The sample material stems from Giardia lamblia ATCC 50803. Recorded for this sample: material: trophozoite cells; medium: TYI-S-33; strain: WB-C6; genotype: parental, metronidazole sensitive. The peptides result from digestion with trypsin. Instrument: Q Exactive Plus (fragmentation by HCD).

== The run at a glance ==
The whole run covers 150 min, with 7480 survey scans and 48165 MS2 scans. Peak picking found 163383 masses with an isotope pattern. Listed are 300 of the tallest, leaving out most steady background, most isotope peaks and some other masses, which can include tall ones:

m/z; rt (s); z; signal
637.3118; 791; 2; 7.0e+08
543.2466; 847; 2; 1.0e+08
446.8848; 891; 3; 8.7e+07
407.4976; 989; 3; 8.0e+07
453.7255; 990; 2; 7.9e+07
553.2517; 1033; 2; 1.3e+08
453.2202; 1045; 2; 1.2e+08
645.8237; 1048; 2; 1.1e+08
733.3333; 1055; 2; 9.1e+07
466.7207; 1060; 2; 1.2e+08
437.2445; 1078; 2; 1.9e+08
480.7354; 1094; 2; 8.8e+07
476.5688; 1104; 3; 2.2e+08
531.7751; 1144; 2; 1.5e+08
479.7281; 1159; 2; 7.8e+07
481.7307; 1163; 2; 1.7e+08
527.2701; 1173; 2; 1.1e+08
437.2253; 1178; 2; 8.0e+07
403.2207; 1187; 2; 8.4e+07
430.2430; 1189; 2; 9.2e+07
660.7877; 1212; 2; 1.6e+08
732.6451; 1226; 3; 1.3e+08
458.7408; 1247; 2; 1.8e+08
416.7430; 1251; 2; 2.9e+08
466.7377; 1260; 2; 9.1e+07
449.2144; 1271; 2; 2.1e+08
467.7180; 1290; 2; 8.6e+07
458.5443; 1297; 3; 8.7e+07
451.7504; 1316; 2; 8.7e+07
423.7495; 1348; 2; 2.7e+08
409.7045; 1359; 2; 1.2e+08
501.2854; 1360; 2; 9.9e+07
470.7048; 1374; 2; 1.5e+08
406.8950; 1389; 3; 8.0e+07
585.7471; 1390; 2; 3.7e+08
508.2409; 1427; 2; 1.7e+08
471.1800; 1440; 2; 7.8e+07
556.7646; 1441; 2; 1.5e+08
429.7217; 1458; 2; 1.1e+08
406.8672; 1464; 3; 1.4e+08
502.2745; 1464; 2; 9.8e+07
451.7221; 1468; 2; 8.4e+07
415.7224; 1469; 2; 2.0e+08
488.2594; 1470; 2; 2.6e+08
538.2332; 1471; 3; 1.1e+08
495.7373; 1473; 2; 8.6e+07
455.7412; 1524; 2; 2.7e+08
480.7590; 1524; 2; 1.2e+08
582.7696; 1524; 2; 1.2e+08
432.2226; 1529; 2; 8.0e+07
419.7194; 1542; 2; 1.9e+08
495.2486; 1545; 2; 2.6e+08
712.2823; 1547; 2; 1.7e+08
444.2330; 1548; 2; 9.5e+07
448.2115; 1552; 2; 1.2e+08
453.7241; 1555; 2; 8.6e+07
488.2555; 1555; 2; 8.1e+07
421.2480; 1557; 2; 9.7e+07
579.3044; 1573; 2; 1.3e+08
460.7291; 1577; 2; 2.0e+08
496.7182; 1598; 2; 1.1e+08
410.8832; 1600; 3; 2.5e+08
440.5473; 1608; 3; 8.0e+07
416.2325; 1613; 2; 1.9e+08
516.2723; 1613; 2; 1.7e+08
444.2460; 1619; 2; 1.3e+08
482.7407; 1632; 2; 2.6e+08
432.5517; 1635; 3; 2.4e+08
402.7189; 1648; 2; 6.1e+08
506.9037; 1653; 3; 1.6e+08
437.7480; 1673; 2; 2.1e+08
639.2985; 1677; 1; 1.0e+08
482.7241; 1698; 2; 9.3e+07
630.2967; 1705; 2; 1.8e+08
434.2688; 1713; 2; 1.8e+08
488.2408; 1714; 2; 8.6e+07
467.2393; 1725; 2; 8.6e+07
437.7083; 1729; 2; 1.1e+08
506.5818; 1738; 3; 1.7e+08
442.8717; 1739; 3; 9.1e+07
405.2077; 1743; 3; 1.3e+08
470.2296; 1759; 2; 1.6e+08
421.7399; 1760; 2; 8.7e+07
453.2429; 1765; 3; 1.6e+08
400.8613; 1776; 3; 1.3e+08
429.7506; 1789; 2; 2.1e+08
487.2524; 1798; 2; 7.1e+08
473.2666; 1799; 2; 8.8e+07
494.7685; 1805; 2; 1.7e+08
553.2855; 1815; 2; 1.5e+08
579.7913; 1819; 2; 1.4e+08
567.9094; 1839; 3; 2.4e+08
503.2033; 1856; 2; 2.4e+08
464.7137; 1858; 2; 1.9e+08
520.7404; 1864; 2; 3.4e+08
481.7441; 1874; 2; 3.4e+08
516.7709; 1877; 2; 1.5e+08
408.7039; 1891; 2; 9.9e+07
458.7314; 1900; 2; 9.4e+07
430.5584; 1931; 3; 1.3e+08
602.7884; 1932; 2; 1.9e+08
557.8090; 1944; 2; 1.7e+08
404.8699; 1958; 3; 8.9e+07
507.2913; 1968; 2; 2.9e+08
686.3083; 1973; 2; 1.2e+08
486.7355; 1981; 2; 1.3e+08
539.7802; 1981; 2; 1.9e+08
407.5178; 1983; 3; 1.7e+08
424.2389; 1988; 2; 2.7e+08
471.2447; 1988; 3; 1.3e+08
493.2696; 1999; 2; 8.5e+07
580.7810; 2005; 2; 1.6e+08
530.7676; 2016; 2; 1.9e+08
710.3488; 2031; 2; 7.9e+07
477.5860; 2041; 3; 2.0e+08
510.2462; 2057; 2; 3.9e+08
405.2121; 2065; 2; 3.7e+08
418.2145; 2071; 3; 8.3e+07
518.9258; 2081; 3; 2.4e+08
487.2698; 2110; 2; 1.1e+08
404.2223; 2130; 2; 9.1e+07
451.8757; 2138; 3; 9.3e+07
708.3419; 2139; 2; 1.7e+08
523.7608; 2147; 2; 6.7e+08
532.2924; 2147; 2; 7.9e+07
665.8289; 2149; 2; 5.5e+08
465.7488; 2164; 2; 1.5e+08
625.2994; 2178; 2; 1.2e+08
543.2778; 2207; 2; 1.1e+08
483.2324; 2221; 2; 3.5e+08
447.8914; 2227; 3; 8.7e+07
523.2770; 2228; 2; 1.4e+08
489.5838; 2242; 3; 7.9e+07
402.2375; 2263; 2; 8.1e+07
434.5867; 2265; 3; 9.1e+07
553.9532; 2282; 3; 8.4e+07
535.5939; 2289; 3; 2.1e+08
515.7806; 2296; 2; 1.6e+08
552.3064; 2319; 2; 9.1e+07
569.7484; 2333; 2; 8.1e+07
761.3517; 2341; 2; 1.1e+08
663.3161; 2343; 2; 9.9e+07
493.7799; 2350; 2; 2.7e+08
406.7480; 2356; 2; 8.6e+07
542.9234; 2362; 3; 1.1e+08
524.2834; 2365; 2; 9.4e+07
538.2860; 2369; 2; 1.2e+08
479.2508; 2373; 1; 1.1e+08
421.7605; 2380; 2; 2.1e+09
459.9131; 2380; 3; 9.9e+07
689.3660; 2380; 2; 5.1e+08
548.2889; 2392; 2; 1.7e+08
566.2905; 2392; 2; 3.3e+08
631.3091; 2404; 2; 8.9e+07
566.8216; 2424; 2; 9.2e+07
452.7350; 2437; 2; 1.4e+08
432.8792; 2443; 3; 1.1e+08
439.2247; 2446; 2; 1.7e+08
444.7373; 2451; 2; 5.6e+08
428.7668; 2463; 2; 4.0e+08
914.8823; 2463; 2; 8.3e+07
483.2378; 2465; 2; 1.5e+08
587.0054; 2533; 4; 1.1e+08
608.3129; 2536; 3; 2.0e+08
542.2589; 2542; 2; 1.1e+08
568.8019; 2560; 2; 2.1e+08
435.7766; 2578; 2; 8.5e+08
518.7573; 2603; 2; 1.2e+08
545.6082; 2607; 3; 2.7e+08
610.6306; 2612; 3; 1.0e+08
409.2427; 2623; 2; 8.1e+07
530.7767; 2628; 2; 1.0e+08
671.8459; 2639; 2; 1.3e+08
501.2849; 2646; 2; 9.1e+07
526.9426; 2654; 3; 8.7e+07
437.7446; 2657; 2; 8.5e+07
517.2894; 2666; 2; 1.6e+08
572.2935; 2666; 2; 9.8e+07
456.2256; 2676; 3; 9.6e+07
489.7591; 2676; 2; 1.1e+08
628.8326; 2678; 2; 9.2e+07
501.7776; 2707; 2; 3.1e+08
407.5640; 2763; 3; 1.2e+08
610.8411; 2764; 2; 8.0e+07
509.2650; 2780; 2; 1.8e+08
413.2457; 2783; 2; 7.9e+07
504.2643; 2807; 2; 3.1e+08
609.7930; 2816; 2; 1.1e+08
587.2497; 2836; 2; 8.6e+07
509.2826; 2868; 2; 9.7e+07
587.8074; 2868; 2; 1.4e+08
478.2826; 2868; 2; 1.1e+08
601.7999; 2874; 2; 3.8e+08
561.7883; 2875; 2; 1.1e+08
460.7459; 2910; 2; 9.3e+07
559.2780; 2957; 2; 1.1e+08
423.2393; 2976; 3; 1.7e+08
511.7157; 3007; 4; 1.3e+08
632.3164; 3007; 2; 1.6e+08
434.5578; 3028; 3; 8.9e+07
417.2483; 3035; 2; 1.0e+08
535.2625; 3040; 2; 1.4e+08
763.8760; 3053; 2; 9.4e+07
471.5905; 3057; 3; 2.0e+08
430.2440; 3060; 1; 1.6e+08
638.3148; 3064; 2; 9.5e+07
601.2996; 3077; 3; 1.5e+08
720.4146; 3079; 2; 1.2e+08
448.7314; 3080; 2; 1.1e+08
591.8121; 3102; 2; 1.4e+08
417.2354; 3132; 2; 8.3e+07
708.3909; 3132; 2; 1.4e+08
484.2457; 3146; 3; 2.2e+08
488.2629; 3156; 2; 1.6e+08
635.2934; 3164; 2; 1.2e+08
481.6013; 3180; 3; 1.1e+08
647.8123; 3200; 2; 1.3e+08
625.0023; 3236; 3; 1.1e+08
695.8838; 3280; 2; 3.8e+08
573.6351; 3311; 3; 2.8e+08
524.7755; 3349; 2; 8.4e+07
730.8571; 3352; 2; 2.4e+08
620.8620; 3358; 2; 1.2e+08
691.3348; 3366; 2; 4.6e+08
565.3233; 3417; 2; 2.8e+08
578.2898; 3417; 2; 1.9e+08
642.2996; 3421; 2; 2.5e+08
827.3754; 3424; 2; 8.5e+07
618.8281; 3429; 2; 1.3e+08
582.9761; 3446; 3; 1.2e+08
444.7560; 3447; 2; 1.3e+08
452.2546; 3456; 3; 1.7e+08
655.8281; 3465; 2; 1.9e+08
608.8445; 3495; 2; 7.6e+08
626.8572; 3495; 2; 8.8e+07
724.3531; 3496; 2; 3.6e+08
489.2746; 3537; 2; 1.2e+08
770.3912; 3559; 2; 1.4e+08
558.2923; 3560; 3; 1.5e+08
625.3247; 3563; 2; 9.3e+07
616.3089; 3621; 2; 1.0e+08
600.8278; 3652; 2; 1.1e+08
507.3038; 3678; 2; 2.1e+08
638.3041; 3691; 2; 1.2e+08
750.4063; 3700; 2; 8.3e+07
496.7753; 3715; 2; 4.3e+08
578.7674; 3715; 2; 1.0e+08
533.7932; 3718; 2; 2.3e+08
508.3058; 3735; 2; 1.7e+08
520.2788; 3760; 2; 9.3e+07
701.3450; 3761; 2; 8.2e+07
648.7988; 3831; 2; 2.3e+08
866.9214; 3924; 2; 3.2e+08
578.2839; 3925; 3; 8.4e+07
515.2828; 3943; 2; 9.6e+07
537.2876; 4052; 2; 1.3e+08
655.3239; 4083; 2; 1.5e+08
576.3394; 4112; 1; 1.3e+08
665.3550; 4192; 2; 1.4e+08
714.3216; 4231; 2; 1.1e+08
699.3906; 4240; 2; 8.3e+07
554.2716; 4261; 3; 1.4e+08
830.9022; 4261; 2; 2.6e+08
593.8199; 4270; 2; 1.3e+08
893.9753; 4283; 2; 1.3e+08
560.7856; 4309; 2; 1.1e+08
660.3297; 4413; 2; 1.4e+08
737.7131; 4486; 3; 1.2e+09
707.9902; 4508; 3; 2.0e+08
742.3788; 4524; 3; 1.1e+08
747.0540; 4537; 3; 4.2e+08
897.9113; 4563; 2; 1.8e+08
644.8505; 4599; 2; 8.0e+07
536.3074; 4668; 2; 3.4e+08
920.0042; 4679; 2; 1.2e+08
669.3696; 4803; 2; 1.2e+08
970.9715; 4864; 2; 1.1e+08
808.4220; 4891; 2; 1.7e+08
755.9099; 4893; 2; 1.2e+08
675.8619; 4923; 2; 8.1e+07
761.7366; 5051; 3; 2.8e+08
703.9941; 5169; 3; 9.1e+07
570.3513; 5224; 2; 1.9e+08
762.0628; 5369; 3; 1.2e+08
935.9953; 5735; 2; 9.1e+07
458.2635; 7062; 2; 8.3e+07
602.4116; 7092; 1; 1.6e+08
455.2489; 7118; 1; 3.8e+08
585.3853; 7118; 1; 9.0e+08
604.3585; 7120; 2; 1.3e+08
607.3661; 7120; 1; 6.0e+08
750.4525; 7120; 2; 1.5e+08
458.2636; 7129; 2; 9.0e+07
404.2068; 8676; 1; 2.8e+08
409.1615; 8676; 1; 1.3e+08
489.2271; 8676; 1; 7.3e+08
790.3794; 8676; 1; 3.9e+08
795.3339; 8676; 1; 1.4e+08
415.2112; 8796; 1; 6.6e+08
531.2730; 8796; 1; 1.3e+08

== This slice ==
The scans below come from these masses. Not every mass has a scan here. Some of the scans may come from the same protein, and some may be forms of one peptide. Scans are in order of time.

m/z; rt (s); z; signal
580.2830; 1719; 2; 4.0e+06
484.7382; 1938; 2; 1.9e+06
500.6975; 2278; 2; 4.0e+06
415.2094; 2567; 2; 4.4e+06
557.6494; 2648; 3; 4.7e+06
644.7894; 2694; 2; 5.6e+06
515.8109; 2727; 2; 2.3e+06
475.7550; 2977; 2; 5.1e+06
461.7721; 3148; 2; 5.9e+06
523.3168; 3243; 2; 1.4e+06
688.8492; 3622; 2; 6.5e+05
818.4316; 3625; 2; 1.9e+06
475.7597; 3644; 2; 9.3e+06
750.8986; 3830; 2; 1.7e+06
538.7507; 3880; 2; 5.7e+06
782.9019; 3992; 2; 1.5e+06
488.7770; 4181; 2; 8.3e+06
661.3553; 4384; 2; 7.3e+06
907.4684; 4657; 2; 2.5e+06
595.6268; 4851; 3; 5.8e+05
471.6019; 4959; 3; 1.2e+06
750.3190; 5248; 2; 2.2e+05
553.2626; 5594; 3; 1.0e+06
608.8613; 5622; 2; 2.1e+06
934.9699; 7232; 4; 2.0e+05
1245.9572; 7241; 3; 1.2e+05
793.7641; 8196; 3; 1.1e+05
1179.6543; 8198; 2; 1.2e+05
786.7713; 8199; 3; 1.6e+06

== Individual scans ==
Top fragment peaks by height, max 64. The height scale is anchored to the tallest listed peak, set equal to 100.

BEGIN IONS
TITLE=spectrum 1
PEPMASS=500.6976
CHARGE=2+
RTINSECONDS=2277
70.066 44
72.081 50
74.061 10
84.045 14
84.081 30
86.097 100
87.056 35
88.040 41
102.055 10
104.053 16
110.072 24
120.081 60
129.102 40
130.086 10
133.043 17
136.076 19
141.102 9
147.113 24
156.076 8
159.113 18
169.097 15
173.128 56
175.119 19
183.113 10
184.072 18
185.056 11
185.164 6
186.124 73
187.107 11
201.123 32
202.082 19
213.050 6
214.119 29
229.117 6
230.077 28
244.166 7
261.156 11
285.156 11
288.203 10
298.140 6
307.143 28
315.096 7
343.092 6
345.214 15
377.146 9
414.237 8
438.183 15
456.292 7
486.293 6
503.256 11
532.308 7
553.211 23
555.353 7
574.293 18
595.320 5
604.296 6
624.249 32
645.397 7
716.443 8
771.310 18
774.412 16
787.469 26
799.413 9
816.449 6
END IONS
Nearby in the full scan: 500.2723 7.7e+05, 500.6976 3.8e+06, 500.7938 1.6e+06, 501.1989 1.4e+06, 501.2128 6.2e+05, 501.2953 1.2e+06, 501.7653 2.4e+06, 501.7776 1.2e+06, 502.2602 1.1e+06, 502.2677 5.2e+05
Putative peptide: NDFADMC(cam)K
Confidence: near certain
From: Importin beta (GL50803_0015106, A8B9C0)
Identified fragments:
- 120.08: immonium F
- 88.04: immonium D
- 129.10: y1-18
- 87.06: a1
- 624.25: y5
- 84.08: immonium K-17
- 230.08: b2
- 307.14: y2
- 147.11: y1
- 553.21: y4
- 202.08: a2
- 771.31: y6
- 133.04: immonium C(cam)
- 104.05: immonium M
- 438.18: y3
- 130.09: y1-17
- 377.15: b3
- 213.05: b2-17

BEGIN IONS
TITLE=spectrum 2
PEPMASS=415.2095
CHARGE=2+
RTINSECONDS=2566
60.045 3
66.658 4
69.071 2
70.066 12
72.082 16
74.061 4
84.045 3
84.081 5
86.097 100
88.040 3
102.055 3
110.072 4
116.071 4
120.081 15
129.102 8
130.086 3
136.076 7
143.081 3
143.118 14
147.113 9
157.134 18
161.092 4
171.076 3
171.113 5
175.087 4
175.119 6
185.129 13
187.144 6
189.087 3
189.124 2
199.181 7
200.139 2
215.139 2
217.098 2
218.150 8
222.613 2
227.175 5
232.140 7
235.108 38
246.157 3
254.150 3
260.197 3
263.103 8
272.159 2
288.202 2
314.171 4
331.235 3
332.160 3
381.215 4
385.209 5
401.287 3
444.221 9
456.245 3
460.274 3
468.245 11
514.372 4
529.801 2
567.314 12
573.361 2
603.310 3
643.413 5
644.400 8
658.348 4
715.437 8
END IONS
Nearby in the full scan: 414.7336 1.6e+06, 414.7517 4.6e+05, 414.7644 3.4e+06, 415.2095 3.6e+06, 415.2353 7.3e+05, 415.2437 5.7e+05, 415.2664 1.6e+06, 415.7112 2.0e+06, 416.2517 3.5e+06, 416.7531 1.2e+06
Putative peptide: DFVSYAK
Confidence: very likely
From: Importin beta (GL50803_0015106, A8B9C0)
Identified fragments:
- 235.11: a2
- 72.08: immonium V
- 120.08: immonium F
- 567.31: y5
- 468.25: y4
- 147.11: y1
- 263.10: b2
- 129.10: y1-18
- 218.15: y2
- 136.08: immonium Y
- 84.08: immonium K-17
- 381.22: y3
- 88.04: a1
- 60.05: immonium S
- 130.09: y1-17
- 200.14: y2-18
Apparently also in the isolation window: IAAIEAIK (2+), giving b2 185.13, y2 260.20, y3 331.24, y4 460.27, y5 573.36, y6 644.40, y7 715.44

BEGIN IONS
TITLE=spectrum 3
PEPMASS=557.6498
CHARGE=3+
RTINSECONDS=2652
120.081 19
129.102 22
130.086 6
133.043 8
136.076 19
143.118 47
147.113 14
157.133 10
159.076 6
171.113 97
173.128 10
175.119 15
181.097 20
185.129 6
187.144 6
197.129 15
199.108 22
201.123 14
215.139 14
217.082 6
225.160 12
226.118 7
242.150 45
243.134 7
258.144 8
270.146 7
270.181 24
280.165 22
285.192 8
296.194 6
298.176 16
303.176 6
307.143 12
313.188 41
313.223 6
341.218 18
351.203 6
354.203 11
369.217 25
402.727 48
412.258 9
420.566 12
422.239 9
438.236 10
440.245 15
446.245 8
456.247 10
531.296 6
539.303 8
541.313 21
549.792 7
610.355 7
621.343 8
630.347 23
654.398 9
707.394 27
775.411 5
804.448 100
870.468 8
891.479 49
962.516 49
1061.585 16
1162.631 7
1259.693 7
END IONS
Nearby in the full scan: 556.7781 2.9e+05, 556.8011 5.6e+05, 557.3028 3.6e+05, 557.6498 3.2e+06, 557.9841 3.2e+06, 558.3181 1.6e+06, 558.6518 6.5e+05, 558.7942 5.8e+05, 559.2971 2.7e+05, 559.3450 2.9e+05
Putative peptide: VAVAAPTVASPPAVHQR
Confidence: near certain
From: Importin beta (GL50803_0015106, A8B9C0)
Identified fragments:
- 804.45: y7
- 171.11: b2
- 962.52: y9
- 891.48: y8
- 402.73: y7^2+
- 143.12: a2
- 242.15: internal-AVA
- 313.19: internal-AVAA
- 707.39: y6
- 270.18: b3
- 630.35: y12^2+
- 280.17: internal-PTV-18
- 199.11: internal-PT
- 181.10: internal-PT-18
- 341.22: b4
- 298.18: internal-PTV
- 175.12: y1
- 201.12: internal-TV
- 354.20: y6^2+
- 456.25: internal-PTVAS
- 173.13: internal-TV-28
- 412.26: b5
- 539.30: y4
- 446.25: y8^2+
- 621.34: y12-18^2+
- 258.14: internal-VAS
- 270.15: internal-APT
- 1162.63: y11
- 610.36: b7
- 1259.69: y12
- 303.18: y2
- 313.22: a4
- 159.08: internal-AS
- 531.30: y10^2+

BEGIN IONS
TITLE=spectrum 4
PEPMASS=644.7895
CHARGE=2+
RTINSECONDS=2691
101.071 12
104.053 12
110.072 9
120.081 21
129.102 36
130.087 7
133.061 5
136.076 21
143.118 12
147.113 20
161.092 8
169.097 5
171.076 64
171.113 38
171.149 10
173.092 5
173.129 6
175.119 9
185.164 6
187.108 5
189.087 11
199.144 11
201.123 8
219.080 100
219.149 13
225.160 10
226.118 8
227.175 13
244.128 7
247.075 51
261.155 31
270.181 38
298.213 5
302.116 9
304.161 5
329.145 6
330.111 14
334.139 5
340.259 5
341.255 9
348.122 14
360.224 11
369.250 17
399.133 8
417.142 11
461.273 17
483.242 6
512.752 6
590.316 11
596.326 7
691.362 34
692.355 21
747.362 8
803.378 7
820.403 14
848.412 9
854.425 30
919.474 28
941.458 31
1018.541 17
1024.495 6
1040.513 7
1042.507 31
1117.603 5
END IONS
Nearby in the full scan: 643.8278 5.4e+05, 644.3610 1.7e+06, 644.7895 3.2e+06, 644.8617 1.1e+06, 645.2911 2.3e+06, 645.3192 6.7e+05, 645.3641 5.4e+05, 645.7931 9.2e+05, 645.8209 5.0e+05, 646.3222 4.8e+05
Putative peptide: DMTSYTETVNK
Confidence: near certain
From: Importin beta (GL50803_0015106, A8B9C0)
Identified fragments:
- 219.08: a2
- 171.08: internal-TS-18
- 247.08: b2
- 129.10: y1-18
- 691.36: y6
- 261.16: y2
- 941.46: y8
- 1042.51: y9
- 854.43: y7
- 136.08: immonium Y
- 147.11: y1
- 461.27: y4
- 348.12: b3
- 330.11: b3-18
- 104.05: immonium M
- 417.14: b4-18
- 360.22: y3
- 590.32: y5
- 189.09: internal-TS
- 161.09: internal-TS-28
- 201.12: internal-TV
- 244.13: y2-17
- 130.09: y1-17
- 1024.50: y9-18
- 173.13: internal-TV-28
- 512.75: y9-18^2+
Apparently also in the isolation window: VAVVVQSSEIEK (2+), giving b2 171.11, b3 270.18, b4 369.25, y7 820.40, y8 919.47, y9 1018.54, y10 1117.60

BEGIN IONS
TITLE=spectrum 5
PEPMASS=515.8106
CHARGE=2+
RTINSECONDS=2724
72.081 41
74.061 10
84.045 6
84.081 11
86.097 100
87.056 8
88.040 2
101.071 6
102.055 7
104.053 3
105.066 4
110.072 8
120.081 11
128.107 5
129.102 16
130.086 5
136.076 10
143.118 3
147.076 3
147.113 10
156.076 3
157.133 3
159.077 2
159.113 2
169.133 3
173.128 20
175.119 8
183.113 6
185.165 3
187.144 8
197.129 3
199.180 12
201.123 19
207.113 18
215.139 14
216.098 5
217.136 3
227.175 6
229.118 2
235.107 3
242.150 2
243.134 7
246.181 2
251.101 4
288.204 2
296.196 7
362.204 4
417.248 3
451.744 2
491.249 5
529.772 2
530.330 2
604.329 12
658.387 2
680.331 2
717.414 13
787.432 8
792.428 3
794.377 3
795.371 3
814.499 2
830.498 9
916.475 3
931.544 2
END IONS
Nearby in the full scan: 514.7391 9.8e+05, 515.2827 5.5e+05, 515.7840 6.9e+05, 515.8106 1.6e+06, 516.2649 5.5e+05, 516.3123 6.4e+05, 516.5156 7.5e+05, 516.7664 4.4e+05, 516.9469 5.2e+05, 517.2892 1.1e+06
Putative peptide: VTIIIENTK
Confidence: near certain
From: Importin beta (GL50803_0015106, A8B9C0)
Identified fragments:
- 86.10: immonium L/I
- 72.08: immonium V
- 173.13: a2
- 201.12: b2
- 129.10: y1-18
- 215.14: internal-TI
- 717.41: y6
- 604.33: y5
- 199.18: internal-II-28
- 84.08: immonium K-17
- 74.06: immonium T
- 147.11: y1
- 830.50: y7
- 87.06: immonium N
- 187.14: internal-TI-28
- 243.13: internal-IE
- 296.20: b3-18
- 102.06: immonium E
- 84.05: immonium E-18
- 227.18: internal-II
- 183.11: b2-18
- 216.10: internal-NT
- 130.09: y1-17
- 491.25: y4
- 362.20: y3
- 197.13: internal-TI-18
- 931.54: y8

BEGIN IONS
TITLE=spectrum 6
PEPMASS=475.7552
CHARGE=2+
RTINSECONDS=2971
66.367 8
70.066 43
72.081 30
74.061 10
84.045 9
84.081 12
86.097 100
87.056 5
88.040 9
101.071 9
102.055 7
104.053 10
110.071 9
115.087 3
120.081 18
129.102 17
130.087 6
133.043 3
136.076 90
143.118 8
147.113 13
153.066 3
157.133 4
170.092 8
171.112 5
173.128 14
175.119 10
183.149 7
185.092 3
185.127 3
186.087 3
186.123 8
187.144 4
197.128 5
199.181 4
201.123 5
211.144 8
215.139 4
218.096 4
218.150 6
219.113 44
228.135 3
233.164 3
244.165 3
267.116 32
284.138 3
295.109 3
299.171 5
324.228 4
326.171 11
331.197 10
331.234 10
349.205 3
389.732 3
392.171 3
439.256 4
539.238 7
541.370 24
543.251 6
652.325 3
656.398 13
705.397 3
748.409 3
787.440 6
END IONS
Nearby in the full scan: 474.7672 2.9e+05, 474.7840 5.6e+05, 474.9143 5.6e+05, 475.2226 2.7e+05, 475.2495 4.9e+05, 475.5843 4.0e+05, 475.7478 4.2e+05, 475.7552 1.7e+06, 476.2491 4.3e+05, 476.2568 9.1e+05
Putative peptide: YMDPIIAK
Confidence: near certain
From: Importin beta (GL50803_0015106, A8B9C0)
Identified fragments:
- 86.10: immonium L/I
- 136.08: immonium Y
- 70.07: immonium P
- 267.12: a2
- 541.37: y5
- 129.10: y1-18
- 147.11: y1
- 656.40: y6
- 84.08: immonium K-17
- 326.17: internal-DPI
- 331.23: y3
- 104.05: immonium M
- 88.04: immonium D
- 211.14: internal-PI
- 183.15: internal-PI-28
- 218.15: y2
- 787.44: y7
- 130.09: y1-17
- 201.12: y2-17
- 439.26: internal-DPII
- 157.13: internal-IA-28
- 324.23: internal-PII
- 295.11: b2
- 185.13: internal-IA

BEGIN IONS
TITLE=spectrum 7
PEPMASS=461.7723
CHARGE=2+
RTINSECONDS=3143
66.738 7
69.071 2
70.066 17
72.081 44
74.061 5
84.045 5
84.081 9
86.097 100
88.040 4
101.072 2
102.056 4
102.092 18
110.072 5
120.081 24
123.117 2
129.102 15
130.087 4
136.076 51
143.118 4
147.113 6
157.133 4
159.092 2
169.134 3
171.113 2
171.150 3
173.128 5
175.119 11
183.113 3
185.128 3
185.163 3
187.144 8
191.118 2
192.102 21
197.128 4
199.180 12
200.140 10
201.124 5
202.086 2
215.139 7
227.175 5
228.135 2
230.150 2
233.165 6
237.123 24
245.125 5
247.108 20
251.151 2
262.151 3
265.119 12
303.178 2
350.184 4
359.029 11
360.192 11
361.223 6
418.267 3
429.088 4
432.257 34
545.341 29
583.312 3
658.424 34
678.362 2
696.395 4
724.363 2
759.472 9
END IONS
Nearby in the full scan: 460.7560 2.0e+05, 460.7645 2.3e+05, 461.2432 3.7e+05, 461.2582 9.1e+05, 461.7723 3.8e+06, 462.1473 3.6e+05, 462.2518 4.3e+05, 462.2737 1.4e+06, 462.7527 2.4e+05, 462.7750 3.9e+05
Putative peptide: YTLIAVSR
Confidence: near certain
From: Importin beta (GL50803_0015106, A8B9C0)
Identified fragments:
- 86.10: immonium L/I
- 136.08: immonium Y
- 72.08: immonium V
- 432.26: y4
- 658.42: y6
- 545.34: y5
- 237.12: a2
- 247.11: b2-18
- 265.12: b2
- 199.18: internal-LI-28
- 175.12: y1
- 360.19: b3-18
- 759.47: y7
- 187.14: internal-TL-28
- 215.14: internal-TL
- 361.22: y3
- 74.06: immonium T
- 245.13: y2-17
- 227.18: internal-LI
- 197.13: internal-TL-18
- 157.13: internal-IA-28
- 143.12: internal-AV-28
- 262.15: y2
- 185.13: internal-IA
- 171.11: internal-AV

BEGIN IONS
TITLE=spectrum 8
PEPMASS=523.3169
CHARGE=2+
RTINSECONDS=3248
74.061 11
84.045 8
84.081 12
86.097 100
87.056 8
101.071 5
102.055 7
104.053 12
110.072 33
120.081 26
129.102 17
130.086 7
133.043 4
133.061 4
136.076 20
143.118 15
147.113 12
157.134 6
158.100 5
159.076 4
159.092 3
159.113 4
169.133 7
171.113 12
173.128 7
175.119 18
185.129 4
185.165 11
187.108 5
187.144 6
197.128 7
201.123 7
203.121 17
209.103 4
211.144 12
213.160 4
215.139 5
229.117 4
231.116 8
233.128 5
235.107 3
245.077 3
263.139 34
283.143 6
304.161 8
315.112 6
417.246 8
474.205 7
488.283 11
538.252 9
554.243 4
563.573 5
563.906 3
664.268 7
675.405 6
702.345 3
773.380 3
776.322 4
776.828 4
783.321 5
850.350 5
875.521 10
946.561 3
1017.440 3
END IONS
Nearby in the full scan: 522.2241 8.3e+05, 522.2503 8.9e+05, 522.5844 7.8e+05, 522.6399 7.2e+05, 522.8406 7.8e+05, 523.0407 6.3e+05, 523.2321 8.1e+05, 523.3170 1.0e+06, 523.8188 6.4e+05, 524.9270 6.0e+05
Putative peptide: VASLSNTLLK
Confidence: likely
From: Importin beta (GL50803_0015106, A8B9C0), if the peptide is right
Identified fragments:
- 86.10: immonium L/I
- 129.10: y1-18
- 143.12: a2
- 171.11: b2
- 84.08: immonium K-17
- 147.11: y1
- 74.06: immonium T
- 875.52: y8
- 87.06: immonium N
- 130.09: y1-17
- 675.41: y6
- 946.56: y9

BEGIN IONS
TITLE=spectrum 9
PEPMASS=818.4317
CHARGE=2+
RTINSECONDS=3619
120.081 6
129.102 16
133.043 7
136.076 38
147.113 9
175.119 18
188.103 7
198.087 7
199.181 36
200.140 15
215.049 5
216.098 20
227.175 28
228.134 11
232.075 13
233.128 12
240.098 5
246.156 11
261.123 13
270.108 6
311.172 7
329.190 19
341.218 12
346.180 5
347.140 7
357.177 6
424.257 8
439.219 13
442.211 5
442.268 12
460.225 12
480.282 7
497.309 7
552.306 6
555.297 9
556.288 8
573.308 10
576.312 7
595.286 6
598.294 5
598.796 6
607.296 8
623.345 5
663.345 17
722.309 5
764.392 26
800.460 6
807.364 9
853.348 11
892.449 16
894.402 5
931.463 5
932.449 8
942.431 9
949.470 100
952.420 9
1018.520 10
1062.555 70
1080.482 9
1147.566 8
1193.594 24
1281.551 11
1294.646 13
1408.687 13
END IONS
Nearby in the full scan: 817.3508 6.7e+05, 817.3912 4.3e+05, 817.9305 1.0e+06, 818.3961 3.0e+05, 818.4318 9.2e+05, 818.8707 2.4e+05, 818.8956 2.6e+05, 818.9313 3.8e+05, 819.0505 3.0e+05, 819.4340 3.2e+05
Putative peptide: ILNTMLGQTSSNSIR picked at isotope +1
Confidence: near certain
From: Importin beta (GL50803_0015106, A8B9C0)
Identified fragments:
- 949.47: y9
- 1062.56: y10
- 199.18: a2
- 227.18: b2
- 764.39: y7
- 1193.59: y11
- 216.10: internal-NT
- 175.12: y1
- 663.35: y6
- 892.45: y8
- 200.14: internal-LN-28
- 1294.65: y12
- 1408.69: y13
- 460.23: internal-LNTM
- 442.27: b4
- 341.22: b3
- 228.13: internal-LN
- 573.31: b5
- 555.30: b5-18
- 932.45: y9-17
- 424.26: b4-18
- 188.10: internal-NT-28
- 198.09: internal-NT-18
- 347.14: internal-NTM
- 576.31: y5
- 346.18: internal-TML
- 931.46: y9-18

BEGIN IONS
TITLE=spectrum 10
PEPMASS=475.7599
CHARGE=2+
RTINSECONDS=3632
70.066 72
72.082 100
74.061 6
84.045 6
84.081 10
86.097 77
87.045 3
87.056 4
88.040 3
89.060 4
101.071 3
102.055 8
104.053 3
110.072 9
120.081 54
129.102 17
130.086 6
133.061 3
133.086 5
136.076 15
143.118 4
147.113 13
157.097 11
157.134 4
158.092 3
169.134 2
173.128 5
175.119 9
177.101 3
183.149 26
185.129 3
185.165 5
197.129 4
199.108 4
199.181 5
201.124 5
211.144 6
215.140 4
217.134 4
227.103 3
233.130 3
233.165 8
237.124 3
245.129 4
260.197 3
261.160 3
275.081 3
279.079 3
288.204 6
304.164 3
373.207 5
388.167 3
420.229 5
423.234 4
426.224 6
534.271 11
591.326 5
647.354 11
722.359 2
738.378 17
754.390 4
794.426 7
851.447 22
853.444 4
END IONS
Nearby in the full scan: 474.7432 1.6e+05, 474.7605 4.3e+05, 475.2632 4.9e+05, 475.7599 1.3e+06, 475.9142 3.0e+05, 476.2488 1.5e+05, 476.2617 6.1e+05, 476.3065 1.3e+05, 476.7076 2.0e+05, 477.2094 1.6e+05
Putative peptide: VGFLNC(cam)IK
Confidence: near certain
From: Importin beta (GL50803_0015106, A8B9C0)
Identified fragments:
- 72.08: immonium V
- 86.10: immonium L/I
- 120.08: immonium F
- 851.45: y7
- 129.10: a2
- 147.11: y1
- 647.35: y5
- 534.27: y4
- 157.10: b2
- 84.08: immonium K-17
- 233.17: internal-FL-28
- 794.43: y6
- 426.22: y7^2+
- 130.09: y1-17
- 420.23: y3
- 87.06: immonium N
- 304.16: b3
- 388.17: internal-LNC(cam)
- 275.08: internal-NC(cam)
- 261.16: internal-FL
- 260.20: y2

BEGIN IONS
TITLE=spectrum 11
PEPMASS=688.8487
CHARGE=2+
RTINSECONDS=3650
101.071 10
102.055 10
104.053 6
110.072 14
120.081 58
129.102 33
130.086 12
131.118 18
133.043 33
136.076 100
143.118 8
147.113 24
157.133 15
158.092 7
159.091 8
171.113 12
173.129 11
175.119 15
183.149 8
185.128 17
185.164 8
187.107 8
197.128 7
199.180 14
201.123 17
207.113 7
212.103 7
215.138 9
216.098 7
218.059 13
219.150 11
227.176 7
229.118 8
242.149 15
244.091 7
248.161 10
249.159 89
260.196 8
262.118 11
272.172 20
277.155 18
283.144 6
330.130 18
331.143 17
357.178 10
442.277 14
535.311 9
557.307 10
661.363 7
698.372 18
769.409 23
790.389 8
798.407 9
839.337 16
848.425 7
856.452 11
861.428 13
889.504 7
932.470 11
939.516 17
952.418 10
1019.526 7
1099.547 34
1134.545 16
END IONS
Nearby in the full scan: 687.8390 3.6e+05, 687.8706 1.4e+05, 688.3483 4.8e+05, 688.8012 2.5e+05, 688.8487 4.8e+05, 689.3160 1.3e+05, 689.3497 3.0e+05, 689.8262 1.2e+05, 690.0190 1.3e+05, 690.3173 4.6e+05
Putative peptide: YIC(cam)GLAYTSVTK picked at isotope +1
Confidence: near certain
From: Importin beta (GL50803_0015106, A8B9C0)
Identified fragments:
- 136.08: immonium Y
- 249.16: a2
- 1099.55: y10
- 129.10: y1-18
- 133.04: immonium C(cam)
- 147.11: y1
- 769.41: y7
- 698.37: y6
- 277.16: b2
- 331.14: internal-IC(cam)G
- 939.52: y9
- 242.15: internal-GLA
- 130.09: y1-17
- 248.16: y2
- 535.31: y5

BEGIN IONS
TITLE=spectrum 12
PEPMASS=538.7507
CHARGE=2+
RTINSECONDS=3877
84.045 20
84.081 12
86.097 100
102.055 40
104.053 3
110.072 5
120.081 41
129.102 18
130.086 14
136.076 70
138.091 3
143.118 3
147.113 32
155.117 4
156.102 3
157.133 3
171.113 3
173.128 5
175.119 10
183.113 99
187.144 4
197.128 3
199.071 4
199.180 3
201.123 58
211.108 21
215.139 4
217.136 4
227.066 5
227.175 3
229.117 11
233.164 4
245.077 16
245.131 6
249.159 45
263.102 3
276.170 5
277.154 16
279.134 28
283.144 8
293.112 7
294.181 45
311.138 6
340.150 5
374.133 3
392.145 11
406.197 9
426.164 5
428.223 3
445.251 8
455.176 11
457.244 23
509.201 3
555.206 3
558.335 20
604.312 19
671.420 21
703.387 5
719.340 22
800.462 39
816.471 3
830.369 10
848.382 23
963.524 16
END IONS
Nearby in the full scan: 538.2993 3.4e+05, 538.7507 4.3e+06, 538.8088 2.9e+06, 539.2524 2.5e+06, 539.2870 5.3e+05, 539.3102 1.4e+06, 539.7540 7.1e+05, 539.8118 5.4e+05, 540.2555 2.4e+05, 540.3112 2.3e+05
Putative peptide: EVEDFYFK
Confidence: near certain
From: Importin beta (GL50803_0015106, A8B9C0)
Identified fragments:
- 136.08: immonium Y
- 201.12: a2
- 294.18: y2
- 120.08: immonium F
- 102.06: a1
- 147.11: y1
- 457.24: y3
- 848.38: y6
- 719.34: y5
- 211.11: b2-18
- 84.05: immonium E-18
- 604.31: y4
- 129.10: y1-18
- 277.15: y2-17
- 245.08: internal-ED
- 130.09: y1-17
- 84.08: immonium K-17
- 455.18: b4-18
- 229.12: b2
- 392.15: internal-EDF
- 830.37: y6-18
- 283.14: internal-FY-28
- 311.14: internal-FY
- 227.07: internal-ED-18
- 276.17: y2-18
- 340.15: b3-18
- 426.16: internal-DFY
- 263.10: internal-DF
- 374.13: internal-EDF-18
- 555.21: internal-EDFY
Apparently also in the isolation window: IYEILNGVR (2+), giving y1 175.12, b3 406.20, y4 445.25, y5 558.34, y6 671.42, y7 800.46, y8 963.52

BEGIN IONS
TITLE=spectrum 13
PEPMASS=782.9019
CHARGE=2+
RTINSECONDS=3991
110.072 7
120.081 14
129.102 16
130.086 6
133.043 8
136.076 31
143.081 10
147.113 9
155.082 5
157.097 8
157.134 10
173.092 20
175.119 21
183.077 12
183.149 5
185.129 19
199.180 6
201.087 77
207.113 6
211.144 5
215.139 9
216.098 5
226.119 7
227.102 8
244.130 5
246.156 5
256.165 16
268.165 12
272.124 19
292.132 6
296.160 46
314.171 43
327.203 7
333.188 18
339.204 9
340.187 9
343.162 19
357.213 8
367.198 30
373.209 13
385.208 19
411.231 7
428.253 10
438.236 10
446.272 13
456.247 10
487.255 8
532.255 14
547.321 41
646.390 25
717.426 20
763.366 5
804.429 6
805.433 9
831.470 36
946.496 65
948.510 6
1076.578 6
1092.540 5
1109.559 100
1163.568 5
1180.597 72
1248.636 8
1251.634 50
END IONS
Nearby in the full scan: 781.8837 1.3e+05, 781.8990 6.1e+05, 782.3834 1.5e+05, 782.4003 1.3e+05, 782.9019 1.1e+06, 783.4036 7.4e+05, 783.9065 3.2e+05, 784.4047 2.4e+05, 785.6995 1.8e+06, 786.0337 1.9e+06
Putative peptide: EALAAYDNAVTLSAR
Confidence: near certain
From: Importin beta (GL50803_0015106, A8B9C0)
Identified fragments:
- 1109.56: y10
- 201.09: b2
- 1180.60: y11
- 946.50: y9
- 1251.63: y12
- 296.16: b3-18
- 314.17: b3
- 547.32: y5
- 831.47: y8
- 136.08: immonium Y
- 367.20: b4-18
- 646.39: y6
- 175.12: y1
- 717.43: y7
- 173.09: a2
- 385.21: b4
- 185.13: internal-AL
- 333.19: y3
- 256.17: internal-ALA
- 446.27: y4
- 373.21: internal-TLSA
- 183.08: b2-18
- 428.25: a5
- 157.13: internal-AL-28
- 456.25: b5
- 143.08: internal-AA
- 438.24: b5-18
- 215.14: internal-TL
- 357.21: a4
- 327.20: internal-ALAA
- 1092.54: y10-17
- 246.16: y2
- 1163.57: y11-17

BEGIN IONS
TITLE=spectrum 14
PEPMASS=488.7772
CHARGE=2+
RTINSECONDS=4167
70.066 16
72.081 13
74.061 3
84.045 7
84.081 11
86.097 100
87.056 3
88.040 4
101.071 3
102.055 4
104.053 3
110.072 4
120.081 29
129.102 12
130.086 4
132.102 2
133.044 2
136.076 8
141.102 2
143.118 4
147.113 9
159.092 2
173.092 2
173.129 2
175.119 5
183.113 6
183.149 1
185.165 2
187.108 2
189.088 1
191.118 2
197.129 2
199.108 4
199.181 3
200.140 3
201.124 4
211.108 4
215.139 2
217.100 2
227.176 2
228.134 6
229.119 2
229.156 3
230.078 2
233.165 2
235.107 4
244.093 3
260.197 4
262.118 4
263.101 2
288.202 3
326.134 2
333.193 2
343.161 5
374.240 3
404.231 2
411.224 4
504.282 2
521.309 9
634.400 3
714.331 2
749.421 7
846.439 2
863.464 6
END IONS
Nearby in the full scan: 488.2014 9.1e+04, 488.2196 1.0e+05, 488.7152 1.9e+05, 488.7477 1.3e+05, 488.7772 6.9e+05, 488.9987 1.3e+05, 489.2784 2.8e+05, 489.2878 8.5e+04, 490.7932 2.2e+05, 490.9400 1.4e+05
Putative peptide: LNDIFNLK
Confidence: near certain
From: Importin beta (GL50803_0015106, A8B9C0)
Identified fragments:
- 86.10: immonium L/I
- 120.08: immonium F
- 129.10: y1-18
- 84.08: immonium K-17
- 521.31: y4
- 147.11: y1
- 749.42: y6
- 863.46: y7
- 228.13: b2
- 343.16: b3
- 201.12: internal-DI-28
- 211.11: b2-17
- 130.09: y1-17
- 262.12: internal-FN
- 260.20: y2
- 88.04: immonium D
- 374.24: y3
- 200.14: a2
- 87.06: immonium N
- 229.12: internal-DI
- 846.44: y7-17
- 504.28: y4-17
- 230.08: internal-ND
- 326.13: b3-17

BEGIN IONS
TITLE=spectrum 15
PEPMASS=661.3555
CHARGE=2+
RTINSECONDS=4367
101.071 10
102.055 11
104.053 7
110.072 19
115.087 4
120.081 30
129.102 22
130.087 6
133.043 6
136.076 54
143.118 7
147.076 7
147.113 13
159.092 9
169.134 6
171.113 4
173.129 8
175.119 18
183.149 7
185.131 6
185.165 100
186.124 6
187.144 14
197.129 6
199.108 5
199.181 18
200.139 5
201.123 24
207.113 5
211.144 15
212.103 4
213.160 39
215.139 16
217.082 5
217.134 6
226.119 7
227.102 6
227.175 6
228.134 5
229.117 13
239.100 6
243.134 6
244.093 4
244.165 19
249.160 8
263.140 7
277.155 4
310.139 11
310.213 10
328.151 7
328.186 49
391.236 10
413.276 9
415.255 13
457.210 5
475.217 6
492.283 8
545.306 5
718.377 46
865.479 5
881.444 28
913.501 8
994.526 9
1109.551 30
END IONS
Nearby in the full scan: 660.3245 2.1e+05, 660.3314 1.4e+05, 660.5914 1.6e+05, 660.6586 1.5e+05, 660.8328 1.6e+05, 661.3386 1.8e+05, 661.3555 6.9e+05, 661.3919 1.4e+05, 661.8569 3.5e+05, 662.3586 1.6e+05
Putative peptide: IVDIYPETFPK
Confidence: near certain
From: Importin beta (GL50803_0015106, A8B9C0)
Identified fragments:
- 185.17: a2
- 136.08: immonium Y
- 328.19: b3
- 718.38: y6
- 213.16: b2
- 120.08: immonium F
- 1109.55: y9
- 881.44: y7
- 201.12: internal-DI-28
- 129.10: y1-18
- 244.17: y2
- 147.11: y1
- 229.12: internal-DI
- 310.14: internal-PET-18
- 102.06: immonium E
- 391.24: y3
- 994.53: y8
- 492.28: y4
- 249.16: internal-IY-28
- 328.15: internal-PET
- 227.10: internal-PE
- 130.09: y1-17
- 475.22: internal-PETF
- 199.11: internal-PE-28
- 277.16: internal-IY

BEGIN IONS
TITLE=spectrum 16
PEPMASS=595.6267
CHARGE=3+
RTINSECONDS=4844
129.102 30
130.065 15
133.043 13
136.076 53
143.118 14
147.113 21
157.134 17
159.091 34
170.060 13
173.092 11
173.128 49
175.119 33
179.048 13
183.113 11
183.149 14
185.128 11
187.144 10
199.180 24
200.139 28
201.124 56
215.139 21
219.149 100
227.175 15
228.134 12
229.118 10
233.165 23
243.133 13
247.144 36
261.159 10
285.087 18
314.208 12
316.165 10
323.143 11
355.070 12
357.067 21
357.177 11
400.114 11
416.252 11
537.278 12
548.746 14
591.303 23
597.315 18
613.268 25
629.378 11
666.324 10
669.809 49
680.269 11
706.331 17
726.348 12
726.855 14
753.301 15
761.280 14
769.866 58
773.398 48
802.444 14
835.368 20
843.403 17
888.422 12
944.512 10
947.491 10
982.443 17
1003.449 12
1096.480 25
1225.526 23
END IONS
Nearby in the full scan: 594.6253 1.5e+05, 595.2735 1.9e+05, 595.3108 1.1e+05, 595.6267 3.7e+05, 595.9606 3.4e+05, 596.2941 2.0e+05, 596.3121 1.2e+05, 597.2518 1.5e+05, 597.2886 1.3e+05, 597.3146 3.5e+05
Putative peptide: VFSLLENFEDQC(cam)RK
Confidence: near certain
From: Importin beta (GL50803_0015106, A8B9C0)
Identified fragments:
- 219.15: a2
- 769.87: y12^2+
- 669.81: y10^2+
- 247.14: b2
- 129.10: y1-18
- 613.27: y9^2+
- 1096.48: y8
- 1225.53: y9
- 591.30: y4
- 147.11: y1
- 835.37: y6
- 843.40: y13^2+
- 706.33: y5
- 982.44: y7
- 726.86: y11^2+ 13C
- 548.75: y8^2+
- 133.04: immonium C(cam)
- 726.35: y11^2+
- 314.21: internal-SLL
- 357.18: internal-LEN
- 316.17: b3-18

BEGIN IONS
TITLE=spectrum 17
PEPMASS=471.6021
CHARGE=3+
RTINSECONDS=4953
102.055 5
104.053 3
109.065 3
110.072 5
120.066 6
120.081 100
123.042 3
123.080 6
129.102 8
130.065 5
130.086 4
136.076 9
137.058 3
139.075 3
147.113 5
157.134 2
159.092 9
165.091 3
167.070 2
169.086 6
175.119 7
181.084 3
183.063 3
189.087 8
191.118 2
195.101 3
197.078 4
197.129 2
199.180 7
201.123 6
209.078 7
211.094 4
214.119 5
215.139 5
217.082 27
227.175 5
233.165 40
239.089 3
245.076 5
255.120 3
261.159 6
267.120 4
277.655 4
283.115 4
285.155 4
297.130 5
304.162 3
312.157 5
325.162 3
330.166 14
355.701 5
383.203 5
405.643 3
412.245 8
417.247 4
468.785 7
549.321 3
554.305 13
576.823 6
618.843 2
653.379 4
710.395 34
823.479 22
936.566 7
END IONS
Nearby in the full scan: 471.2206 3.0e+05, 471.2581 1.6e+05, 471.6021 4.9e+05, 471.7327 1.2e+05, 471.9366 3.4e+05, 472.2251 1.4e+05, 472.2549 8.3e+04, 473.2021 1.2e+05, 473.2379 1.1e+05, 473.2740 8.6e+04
Putative peptide: FLSEILGVHLER
Confidence: near certain
From: Importin beta (GL50803_0015106, A8B9C0)
Identified fragments:
- 120.08: immonium F
- 233.17: a2
- 710.40: y6
- 217.08: internal-SE
- 823.48: y7
- 330.17: internal-LSE
- 554.31: y4
- 412.25: y7^2+
- 189.09: internal-SE-28
- 175.12: y1
- 199.18: internal-IL-28
- 936.57: y8
- 468.79: y8^2+
- 261.16: b2
- 201.12: internal-LS
- 576.82: y10^2+
- 102.06: immonium E
- 227.18: internal-IL
- 355.70: y6^2+
- 312.16: internal-LSE-18
- 110.07: immonium H
- 653.38: y5
- 417.25: y3
- 277.66: y4^2+
- 304.16: y2

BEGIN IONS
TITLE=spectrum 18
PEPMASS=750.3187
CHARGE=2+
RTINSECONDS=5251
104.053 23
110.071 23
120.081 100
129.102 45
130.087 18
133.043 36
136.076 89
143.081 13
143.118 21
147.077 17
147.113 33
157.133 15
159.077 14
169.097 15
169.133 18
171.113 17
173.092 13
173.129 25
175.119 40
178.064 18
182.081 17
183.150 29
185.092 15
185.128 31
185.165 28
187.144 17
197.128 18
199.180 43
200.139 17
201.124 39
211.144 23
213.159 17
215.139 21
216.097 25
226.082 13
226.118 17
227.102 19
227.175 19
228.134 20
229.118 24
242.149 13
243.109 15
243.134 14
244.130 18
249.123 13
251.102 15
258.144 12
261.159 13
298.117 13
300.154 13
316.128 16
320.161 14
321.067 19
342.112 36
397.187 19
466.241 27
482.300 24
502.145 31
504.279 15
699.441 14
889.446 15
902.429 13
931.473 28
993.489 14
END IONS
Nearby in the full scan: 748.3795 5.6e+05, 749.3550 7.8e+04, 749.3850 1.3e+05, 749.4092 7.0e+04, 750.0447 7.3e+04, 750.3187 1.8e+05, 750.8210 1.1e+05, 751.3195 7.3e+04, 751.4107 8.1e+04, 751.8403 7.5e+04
Putative peptide: EWVEINQVC(cam)C(cam)Y
Confidence: toss-up
From: Importin beta (GL50803_0015106, A8B9C0), if the peptide is right
Identified fragments:
- 136.08: immonium Y
- 342.11: y2
- 133.04: immonium C(cam)
- 502.15: y3
- 397.19: b3-18
- 182.08: y1
- 316.13: b2
- 298.12: b2-18

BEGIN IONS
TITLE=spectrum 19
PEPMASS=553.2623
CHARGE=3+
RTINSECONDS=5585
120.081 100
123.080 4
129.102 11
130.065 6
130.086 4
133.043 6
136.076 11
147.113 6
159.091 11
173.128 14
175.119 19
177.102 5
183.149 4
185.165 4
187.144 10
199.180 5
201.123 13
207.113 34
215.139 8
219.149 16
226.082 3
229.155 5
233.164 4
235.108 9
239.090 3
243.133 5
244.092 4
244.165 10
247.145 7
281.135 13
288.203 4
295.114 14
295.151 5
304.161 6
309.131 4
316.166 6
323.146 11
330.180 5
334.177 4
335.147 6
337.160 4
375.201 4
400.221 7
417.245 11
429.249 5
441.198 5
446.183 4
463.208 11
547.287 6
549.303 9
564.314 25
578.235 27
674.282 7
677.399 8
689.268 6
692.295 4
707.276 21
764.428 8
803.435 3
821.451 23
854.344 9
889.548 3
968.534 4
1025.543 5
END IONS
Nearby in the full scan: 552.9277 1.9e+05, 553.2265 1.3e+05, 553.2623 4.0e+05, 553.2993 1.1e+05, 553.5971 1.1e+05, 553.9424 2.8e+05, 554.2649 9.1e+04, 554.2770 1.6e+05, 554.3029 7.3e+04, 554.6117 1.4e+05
Putative peptide: VFSLLENFEDQC(cam)R picked at isotope +1
Confidence: near certain
From: Importin beta (GL50803_0015106, A8B9C0)
Identified fragments:
- 120.08: immonium F
- 578.24: y4
- 707.28: y5
- 175.12: y1
- 219.15: a2
- 463.21: y3
- 854.34: y6
- 247.15: b2
- 316.17: b3-18
- 335.15: y2
- 689.27: y5-18
- 133.04: immonium C(cam)
- 429.25: b4-18
- 446.18: y3-17
- 334.18: b3
- 803.44: b7

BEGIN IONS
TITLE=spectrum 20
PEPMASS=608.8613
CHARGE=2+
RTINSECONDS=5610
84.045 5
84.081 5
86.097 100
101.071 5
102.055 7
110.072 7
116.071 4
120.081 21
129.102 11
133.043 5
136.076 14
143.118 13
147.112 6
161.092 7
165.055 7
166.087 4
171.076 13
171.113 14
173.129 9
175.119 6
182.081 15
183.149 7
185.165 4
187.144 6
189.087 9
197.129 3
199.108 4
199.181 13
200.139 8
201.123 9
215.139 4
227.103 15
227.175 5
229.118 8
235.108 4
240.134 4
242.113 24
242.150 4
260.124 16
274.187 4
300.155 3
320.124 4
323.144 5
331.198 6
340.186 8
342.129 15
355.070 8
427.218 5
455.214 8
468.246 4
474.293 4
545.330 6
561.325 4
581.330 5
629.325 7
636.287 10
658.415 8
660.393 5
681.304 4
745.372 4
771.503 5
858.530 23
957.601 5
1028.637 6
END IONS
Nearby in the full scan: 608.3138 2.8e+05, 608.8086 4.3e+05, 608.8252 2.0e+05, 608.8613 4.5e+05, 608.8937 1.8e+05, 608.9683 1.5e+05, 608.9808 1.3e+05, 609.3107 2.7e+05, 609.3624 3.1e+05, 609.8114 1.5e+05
Putative peptide: TSAVSILADIVK
Confidence: near certain
From: Importin beta (GL50803_0015106, A8B9C0)
Identified fragments:
- 86.10: immonium L/I
- 242.11: b3-18
- 858.53: y8
- 260.12: b3
- 171.08: b2-18
- 129.10: y1-18
- 189.09: b2
- 658.42: y6
- 161.09: a2
- 147.11: y1
- 545.33: y5
- 1028.64: y10
- 957.60: y9
- 84.08: immonium K-17
- 771.50: y7
- 474.29: y4
- 300.16: internal-LAD

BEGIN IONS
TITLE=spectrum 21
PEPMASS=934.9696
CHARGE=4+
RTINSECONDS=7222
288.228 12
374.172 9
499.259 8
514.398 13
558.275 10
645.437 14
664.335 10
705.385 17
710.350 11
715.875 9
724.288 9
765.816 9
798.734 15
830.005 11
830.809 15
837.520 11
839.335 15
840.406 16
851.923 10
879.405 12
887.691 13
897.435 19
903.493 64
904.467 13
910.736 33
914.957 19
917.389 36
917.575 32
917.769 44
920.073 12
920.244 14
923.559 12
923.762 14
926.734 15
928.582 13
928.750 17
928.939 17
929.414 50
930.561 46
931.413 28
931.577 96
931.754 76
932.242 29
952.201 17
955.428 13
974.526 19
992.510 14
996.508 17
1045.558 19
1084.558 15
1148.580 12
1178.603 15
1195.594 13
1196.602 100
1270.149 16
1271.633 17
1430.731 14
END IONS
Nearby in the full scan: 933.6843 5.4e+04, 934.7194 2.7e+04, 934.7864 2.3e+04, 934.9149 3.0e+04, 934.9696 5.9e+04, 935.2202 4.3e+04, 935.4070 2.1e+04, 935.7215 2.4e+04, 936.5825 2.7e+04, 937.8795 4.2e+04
Putative peptide: ILESDPQGGVAQFPEFFQALETHFAAPTTTSQLR picked at isotope +3
Confidence: very likely
From: Importin beta (GL50803_0015106, A8B9C0)
Identified fragments:
- 1196.60: y21^2+
- 903.49: y8
- 897.44: b9
- 1045.56: y10
- 974.53: y9
- 996.51: b10
- 705.39: y6
- 1271.63: b23^2+
- 1270.15: y22^2+
- 840.41: b8
- 1430.73: y13
- 1195.59: b12
- 879.41: b9-18
- 558.28: b5
- 374.17: internal-FPE
- 715.88: y13^2+

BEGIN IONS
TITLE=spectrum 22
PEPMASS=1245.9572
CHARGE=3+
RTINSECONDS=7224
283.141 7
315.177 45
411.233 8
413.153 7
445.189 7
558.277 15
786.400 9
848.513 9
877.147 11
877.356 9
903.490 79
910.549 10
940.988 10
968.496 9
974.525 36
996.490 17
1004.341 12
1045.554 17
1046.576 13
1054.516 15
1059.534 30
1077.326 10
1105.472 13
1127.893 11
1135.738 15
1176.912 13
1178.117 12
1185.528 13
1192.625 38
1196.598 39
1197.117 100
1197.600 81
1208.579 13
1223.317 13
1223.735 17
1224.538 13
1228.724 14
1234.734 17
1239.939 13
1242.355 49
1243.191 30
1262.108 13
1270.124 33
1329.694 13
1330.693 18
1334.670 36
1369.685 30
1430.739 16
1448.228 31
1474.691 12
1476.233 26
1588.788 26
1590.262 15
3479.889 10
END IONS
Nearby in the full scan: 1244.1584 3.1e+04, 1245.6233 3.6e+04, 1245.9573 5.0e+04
Putative peptide: ILESDPQGGVAQFPEFFQALETHFAAPTTTSQLR picked at isotope +2
Confidence: very likely
From: Importin beta (GL50803_0015106, A8B9C0)
Identified fragments:
- 903.49: y8
- 1196.60: y21^2+
- 1192.63: y11
- 974.53: y9
- 1270.12: y22^2+
- 1369.69: y24^2+
- 1476.23: y27^2+
- 1588.79: y29^2+
- 1330.69: y12 13C
- 996.49: b10
- 1045.55: y10
- 1430.74: y13
- 558.28: b5
- 1329.69: y12
- 283.14: internal-PQG
- 445.19: internal-LESD

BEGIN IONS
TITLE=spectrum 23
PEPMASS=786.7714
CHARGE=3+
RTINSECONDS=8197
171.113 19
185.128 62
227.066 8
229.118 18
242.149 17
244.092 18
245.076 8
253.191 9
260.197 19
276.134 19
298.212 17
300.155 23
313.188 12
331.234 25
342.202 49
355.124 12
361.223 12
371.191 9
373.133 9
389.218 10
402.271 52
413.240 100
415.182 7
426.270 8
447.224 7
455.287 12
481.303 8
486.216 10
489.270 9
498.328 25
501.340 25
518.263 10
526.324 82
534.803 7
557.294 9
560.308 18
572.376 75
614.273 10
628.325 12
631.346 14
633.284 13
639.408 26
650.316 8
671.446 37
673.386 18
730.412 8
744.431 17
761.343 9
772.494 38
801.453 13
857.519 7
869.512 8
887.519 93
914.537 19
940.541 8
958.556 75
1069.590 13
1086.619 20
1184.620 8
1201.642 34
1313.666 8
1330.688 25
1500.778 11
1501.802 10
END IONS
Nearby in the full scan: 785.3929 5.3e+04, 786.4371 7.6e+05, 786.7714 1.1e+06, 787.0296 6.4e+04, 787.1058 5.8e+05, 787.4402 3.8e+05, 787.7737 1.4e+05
Putative peptide: AIIDLIFAGLEDQADTVAVAAIK picked at isotope +1
Confidence: near certain
From: Importin beta (GL50803_0015106, A8B9C0)
Identified fragments:
- 413.24: b4
- 887.52: y9
- 526.32: b5
- 572.38: y6
- 958.56: y10
- 185.13: b2
- 402.27: y4
- 342.20: internal-IID
- 772.49: y8
- 671.45: y7
- 1201.64: y12
- 639.41: b6
- 331.23: y3
- 1330.69: y13
- 498.33: a5
- 501.34: y5
- 300.16: internal-GLE
- 1086.62: y11
- 260.20: y2
- 171.11: internal-GL
- 276.13: internal-FAG
- 914.54: b9
- 244.09: internal-DQ
- 229.12: internal-ID
- 298.21: b3
- 242.15: internal-AGL
- 1069.59: y11-17
- 355.12: internal-EDQ-18
- 313.19: internal-AVAA
- 455.29: internal-IIDL
- 1500.78: y15
- 389.22: internal-IFAG
- 486.22: internal-LEDQ
- 489.27: internal-DLIF
- 371.19: internal-AGLE
- 373.13: internal-EDQ
- 227.07: internal-ED-18
- 869.51: y9-18
- 1184.62: y12-17
- 940.54: y10-18
- 1313.67: y13-17
- 245.08: internal-ED
- 415.18: internal-GLED
- 534.80: y11-18^2+
- 857.52: b8

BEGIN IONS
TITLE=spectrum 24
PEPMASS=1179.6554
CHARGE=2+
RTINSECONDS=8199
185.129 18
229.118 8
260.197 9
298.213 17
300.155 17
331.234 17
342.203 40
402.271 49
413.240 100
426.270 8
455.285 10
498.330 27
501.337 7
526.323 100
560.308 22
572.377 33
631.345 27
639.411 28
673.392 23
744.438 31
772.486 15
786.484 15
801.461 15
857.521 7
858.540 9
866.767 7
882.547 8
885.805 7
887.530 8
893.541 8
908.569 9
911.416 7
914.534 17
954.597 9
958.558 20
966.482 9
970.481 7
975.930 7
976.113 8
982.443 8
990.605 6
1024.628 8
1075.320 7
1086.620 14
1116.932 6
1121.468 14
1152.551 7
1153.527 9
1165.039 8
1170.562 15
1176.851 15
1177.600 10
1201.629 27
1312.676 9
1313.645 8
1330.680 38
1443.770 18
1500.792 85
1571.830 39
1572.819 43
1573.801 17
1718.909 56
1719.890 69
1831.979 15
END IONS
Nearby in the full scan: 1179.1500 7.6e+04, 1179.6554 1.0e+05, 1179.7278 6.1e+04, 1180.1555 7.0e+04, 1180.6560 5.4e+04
Putative peptide: AIIDLIFAGLEDQADTVAVAAIK picked at isotope +1
Confidence: near certain
From: Importin beta (GL50803_0015106, A8B9C0)
Identified fragments:
- 526.32: b5
- 413.24: b4
- 1500.79: y15
- 1718.91: y17
- 402.27: y4
- 342.20: internal-IID
- 1571.83: y16
- 1330.68: y13
- 572.38: y6
- 639.41: b6
- 498.33: a5
- 958.56: y10
- 1443.77: y14
- 185.13: b2
- 914.53: b9
- 300.16: internal-GLE
- 331.23: y3
- 298.21: b3
- 1831.98: y18
- 786.48: b7
- 772.49: y8
- 1086.62: y11
- 455.29: internal-IIDL
- 260.20: y2
- 1312.68: y13-18
- 229.12: internal-ID
- 857.52: b8
- 501.34: y5

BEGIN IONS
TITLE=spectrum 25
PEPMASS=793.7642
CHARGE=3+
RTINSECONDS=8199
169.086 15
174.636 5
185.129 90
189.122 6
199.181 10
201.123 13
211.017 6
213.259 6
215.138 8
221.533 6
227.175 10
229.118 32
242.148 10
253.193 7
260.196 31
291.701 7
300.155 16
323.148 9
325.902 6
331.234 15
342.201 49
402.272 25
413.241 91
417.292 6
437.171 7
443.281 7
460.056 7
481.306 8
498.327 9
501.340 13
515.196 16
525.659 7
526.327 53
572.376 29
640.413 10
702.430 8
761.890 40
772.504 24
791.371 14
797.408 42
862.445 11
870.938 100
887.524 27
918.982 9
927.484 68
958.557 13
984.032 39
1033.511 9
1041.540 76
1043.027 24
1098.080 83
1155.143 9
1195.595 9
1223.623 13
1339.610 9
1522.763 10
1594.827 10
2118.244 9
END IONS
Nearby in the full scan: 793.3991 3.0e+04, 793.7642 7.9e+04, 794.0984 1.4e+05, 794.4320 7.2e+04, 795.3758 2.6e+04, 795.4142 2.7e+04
Putative peptide: AIIDLIFAGLEDQADTVAVAAIK + a sodium ion in place of a proton (+21.982 Da) (site open)
Confidence: very likely
From: Importin beta (GL50803_0015106, A8B9C0)
Identified fragments:
- 870.94: y17^2+
- 413.24: b4
- 185.13: b2
- 1098.08: y21^2+
- 1041.54: y20^2+
- 927.48: y18^2+
- 526.33: b5
- 342.20: internal-IID
- 797.41: y16^2+
- 761.89: y15^2+
- 984.03: y19^2+
- 229.12: internal-ID
- 260.20: y2
- 572.38: y6
- 887.52: y9
- 402.27: y4
- 300.16: internal-GLE
- 331.23: y3
- 958.56: y10
- 201.12: internal-TV
- 1223.62: y12
- 501.34: y5
- 227.18: internal-II
- 199.18: internal-II-28
- 1522.76: y15
- 242.15: internal-AGL
- 918.98: y18-17^2+
- 498.33: a5

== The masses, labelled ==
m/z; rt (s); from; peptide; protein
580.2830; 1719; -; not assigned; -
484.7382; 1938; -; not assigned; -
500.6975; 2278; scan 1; NDFADMC(cam)K; GL50803_0015106
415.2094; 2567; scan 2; DFVSYAK; GL50803_0015106
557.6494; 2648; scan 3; VAVAAPTVASPPAVHQR; GL50803_0015106
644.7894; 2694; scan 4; DMTSYTETVNK; GL50803_0015106
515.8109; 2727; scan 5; VTIIIENTK; GL50803_0015106
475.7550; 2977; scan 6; YMDPIIAK; GL50803_0015106
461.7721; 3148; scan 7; YTLIAVSR; GL50803_0015106
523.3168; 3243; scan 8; VASLSNTLLK (uncertain); GL50803_0015106, if the peptide is right
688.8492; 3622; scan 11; YIC(cam)GLAYTSVTK picked at isotope +1; GL50803_0015106
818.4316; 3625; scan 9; ILNTMLGQTSSNSIR picked at isotope +1; GL50803_0015106
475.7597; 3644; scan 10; VGFLNC(cam)IK; GL50803_0015106
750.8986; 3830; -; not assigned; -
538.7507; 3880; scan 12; EVEDFYFK; GL50803_0015106
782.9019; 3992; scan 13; EALAAYDNAVTLSAR; GL50803_0015106
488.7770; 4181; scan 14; LNDIFNLK; GL50803_0015106
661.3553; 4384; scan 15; IVDIYPETFPK; GL50803_0015106
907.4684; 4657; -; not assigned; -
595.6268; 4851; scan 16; VFSLLENFEDQC(cam)RK; GL50803_0015106
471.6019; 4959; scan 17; FLSEILGVHLER; GL50803_0015106
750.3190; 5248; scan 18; EWVEINQVC(cam)C(cam)Y (only a guess); GL50803_0015106, if the peptide is right
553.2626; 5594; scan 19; VFSLLENFEDQC(cam)R picked at isotope +1; GL50803_0015106
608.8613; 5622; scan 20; TSAVSILADIVK; GL50803_0015106
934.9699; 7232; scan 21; ILESDPQGGVAQFPEFFQALETHFAAPTTTSQLR picked at isotope +3; GL50803_0015106
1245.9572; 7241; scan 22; ILESDPQGGVAQFPEFFQALETHFAAPTTTSQLR picked at isotope +2; GL50803_0015106
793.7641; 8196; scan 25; AIIDLIFAGLEDQADTVAVAAIK and a sodium ion in place of a proton (+21.982 Da), position not fixed by the fragments; GL50803_0015106
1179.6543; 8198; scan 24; AIIDLIFAGLEDQADTVAVAAIK picked at isotope +1; GL50803_0015106
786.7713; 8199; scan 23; AIIDLIFAGLEDQADTVAVAAIK picked at isotope +1; GL50803_0015106

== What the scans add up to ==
- Scans 1, 2, 3, 4, 5, 6, 7, 9, 10, 11, 12, 13, 14, 15, 16, 17, 19, 20, 21, 22, 23, 24 and 25: 20 peptides of Importin beta (GL50803_0015106, A8B9C0). These scans cover residues 24-31, 93-173, 178-200, 382-388, 539-546, 626-660, 747-763, 805-829, 918-929, 944-952 and 1008-1022 of its 1151 residues. Scans 8 and 18 may belong here too.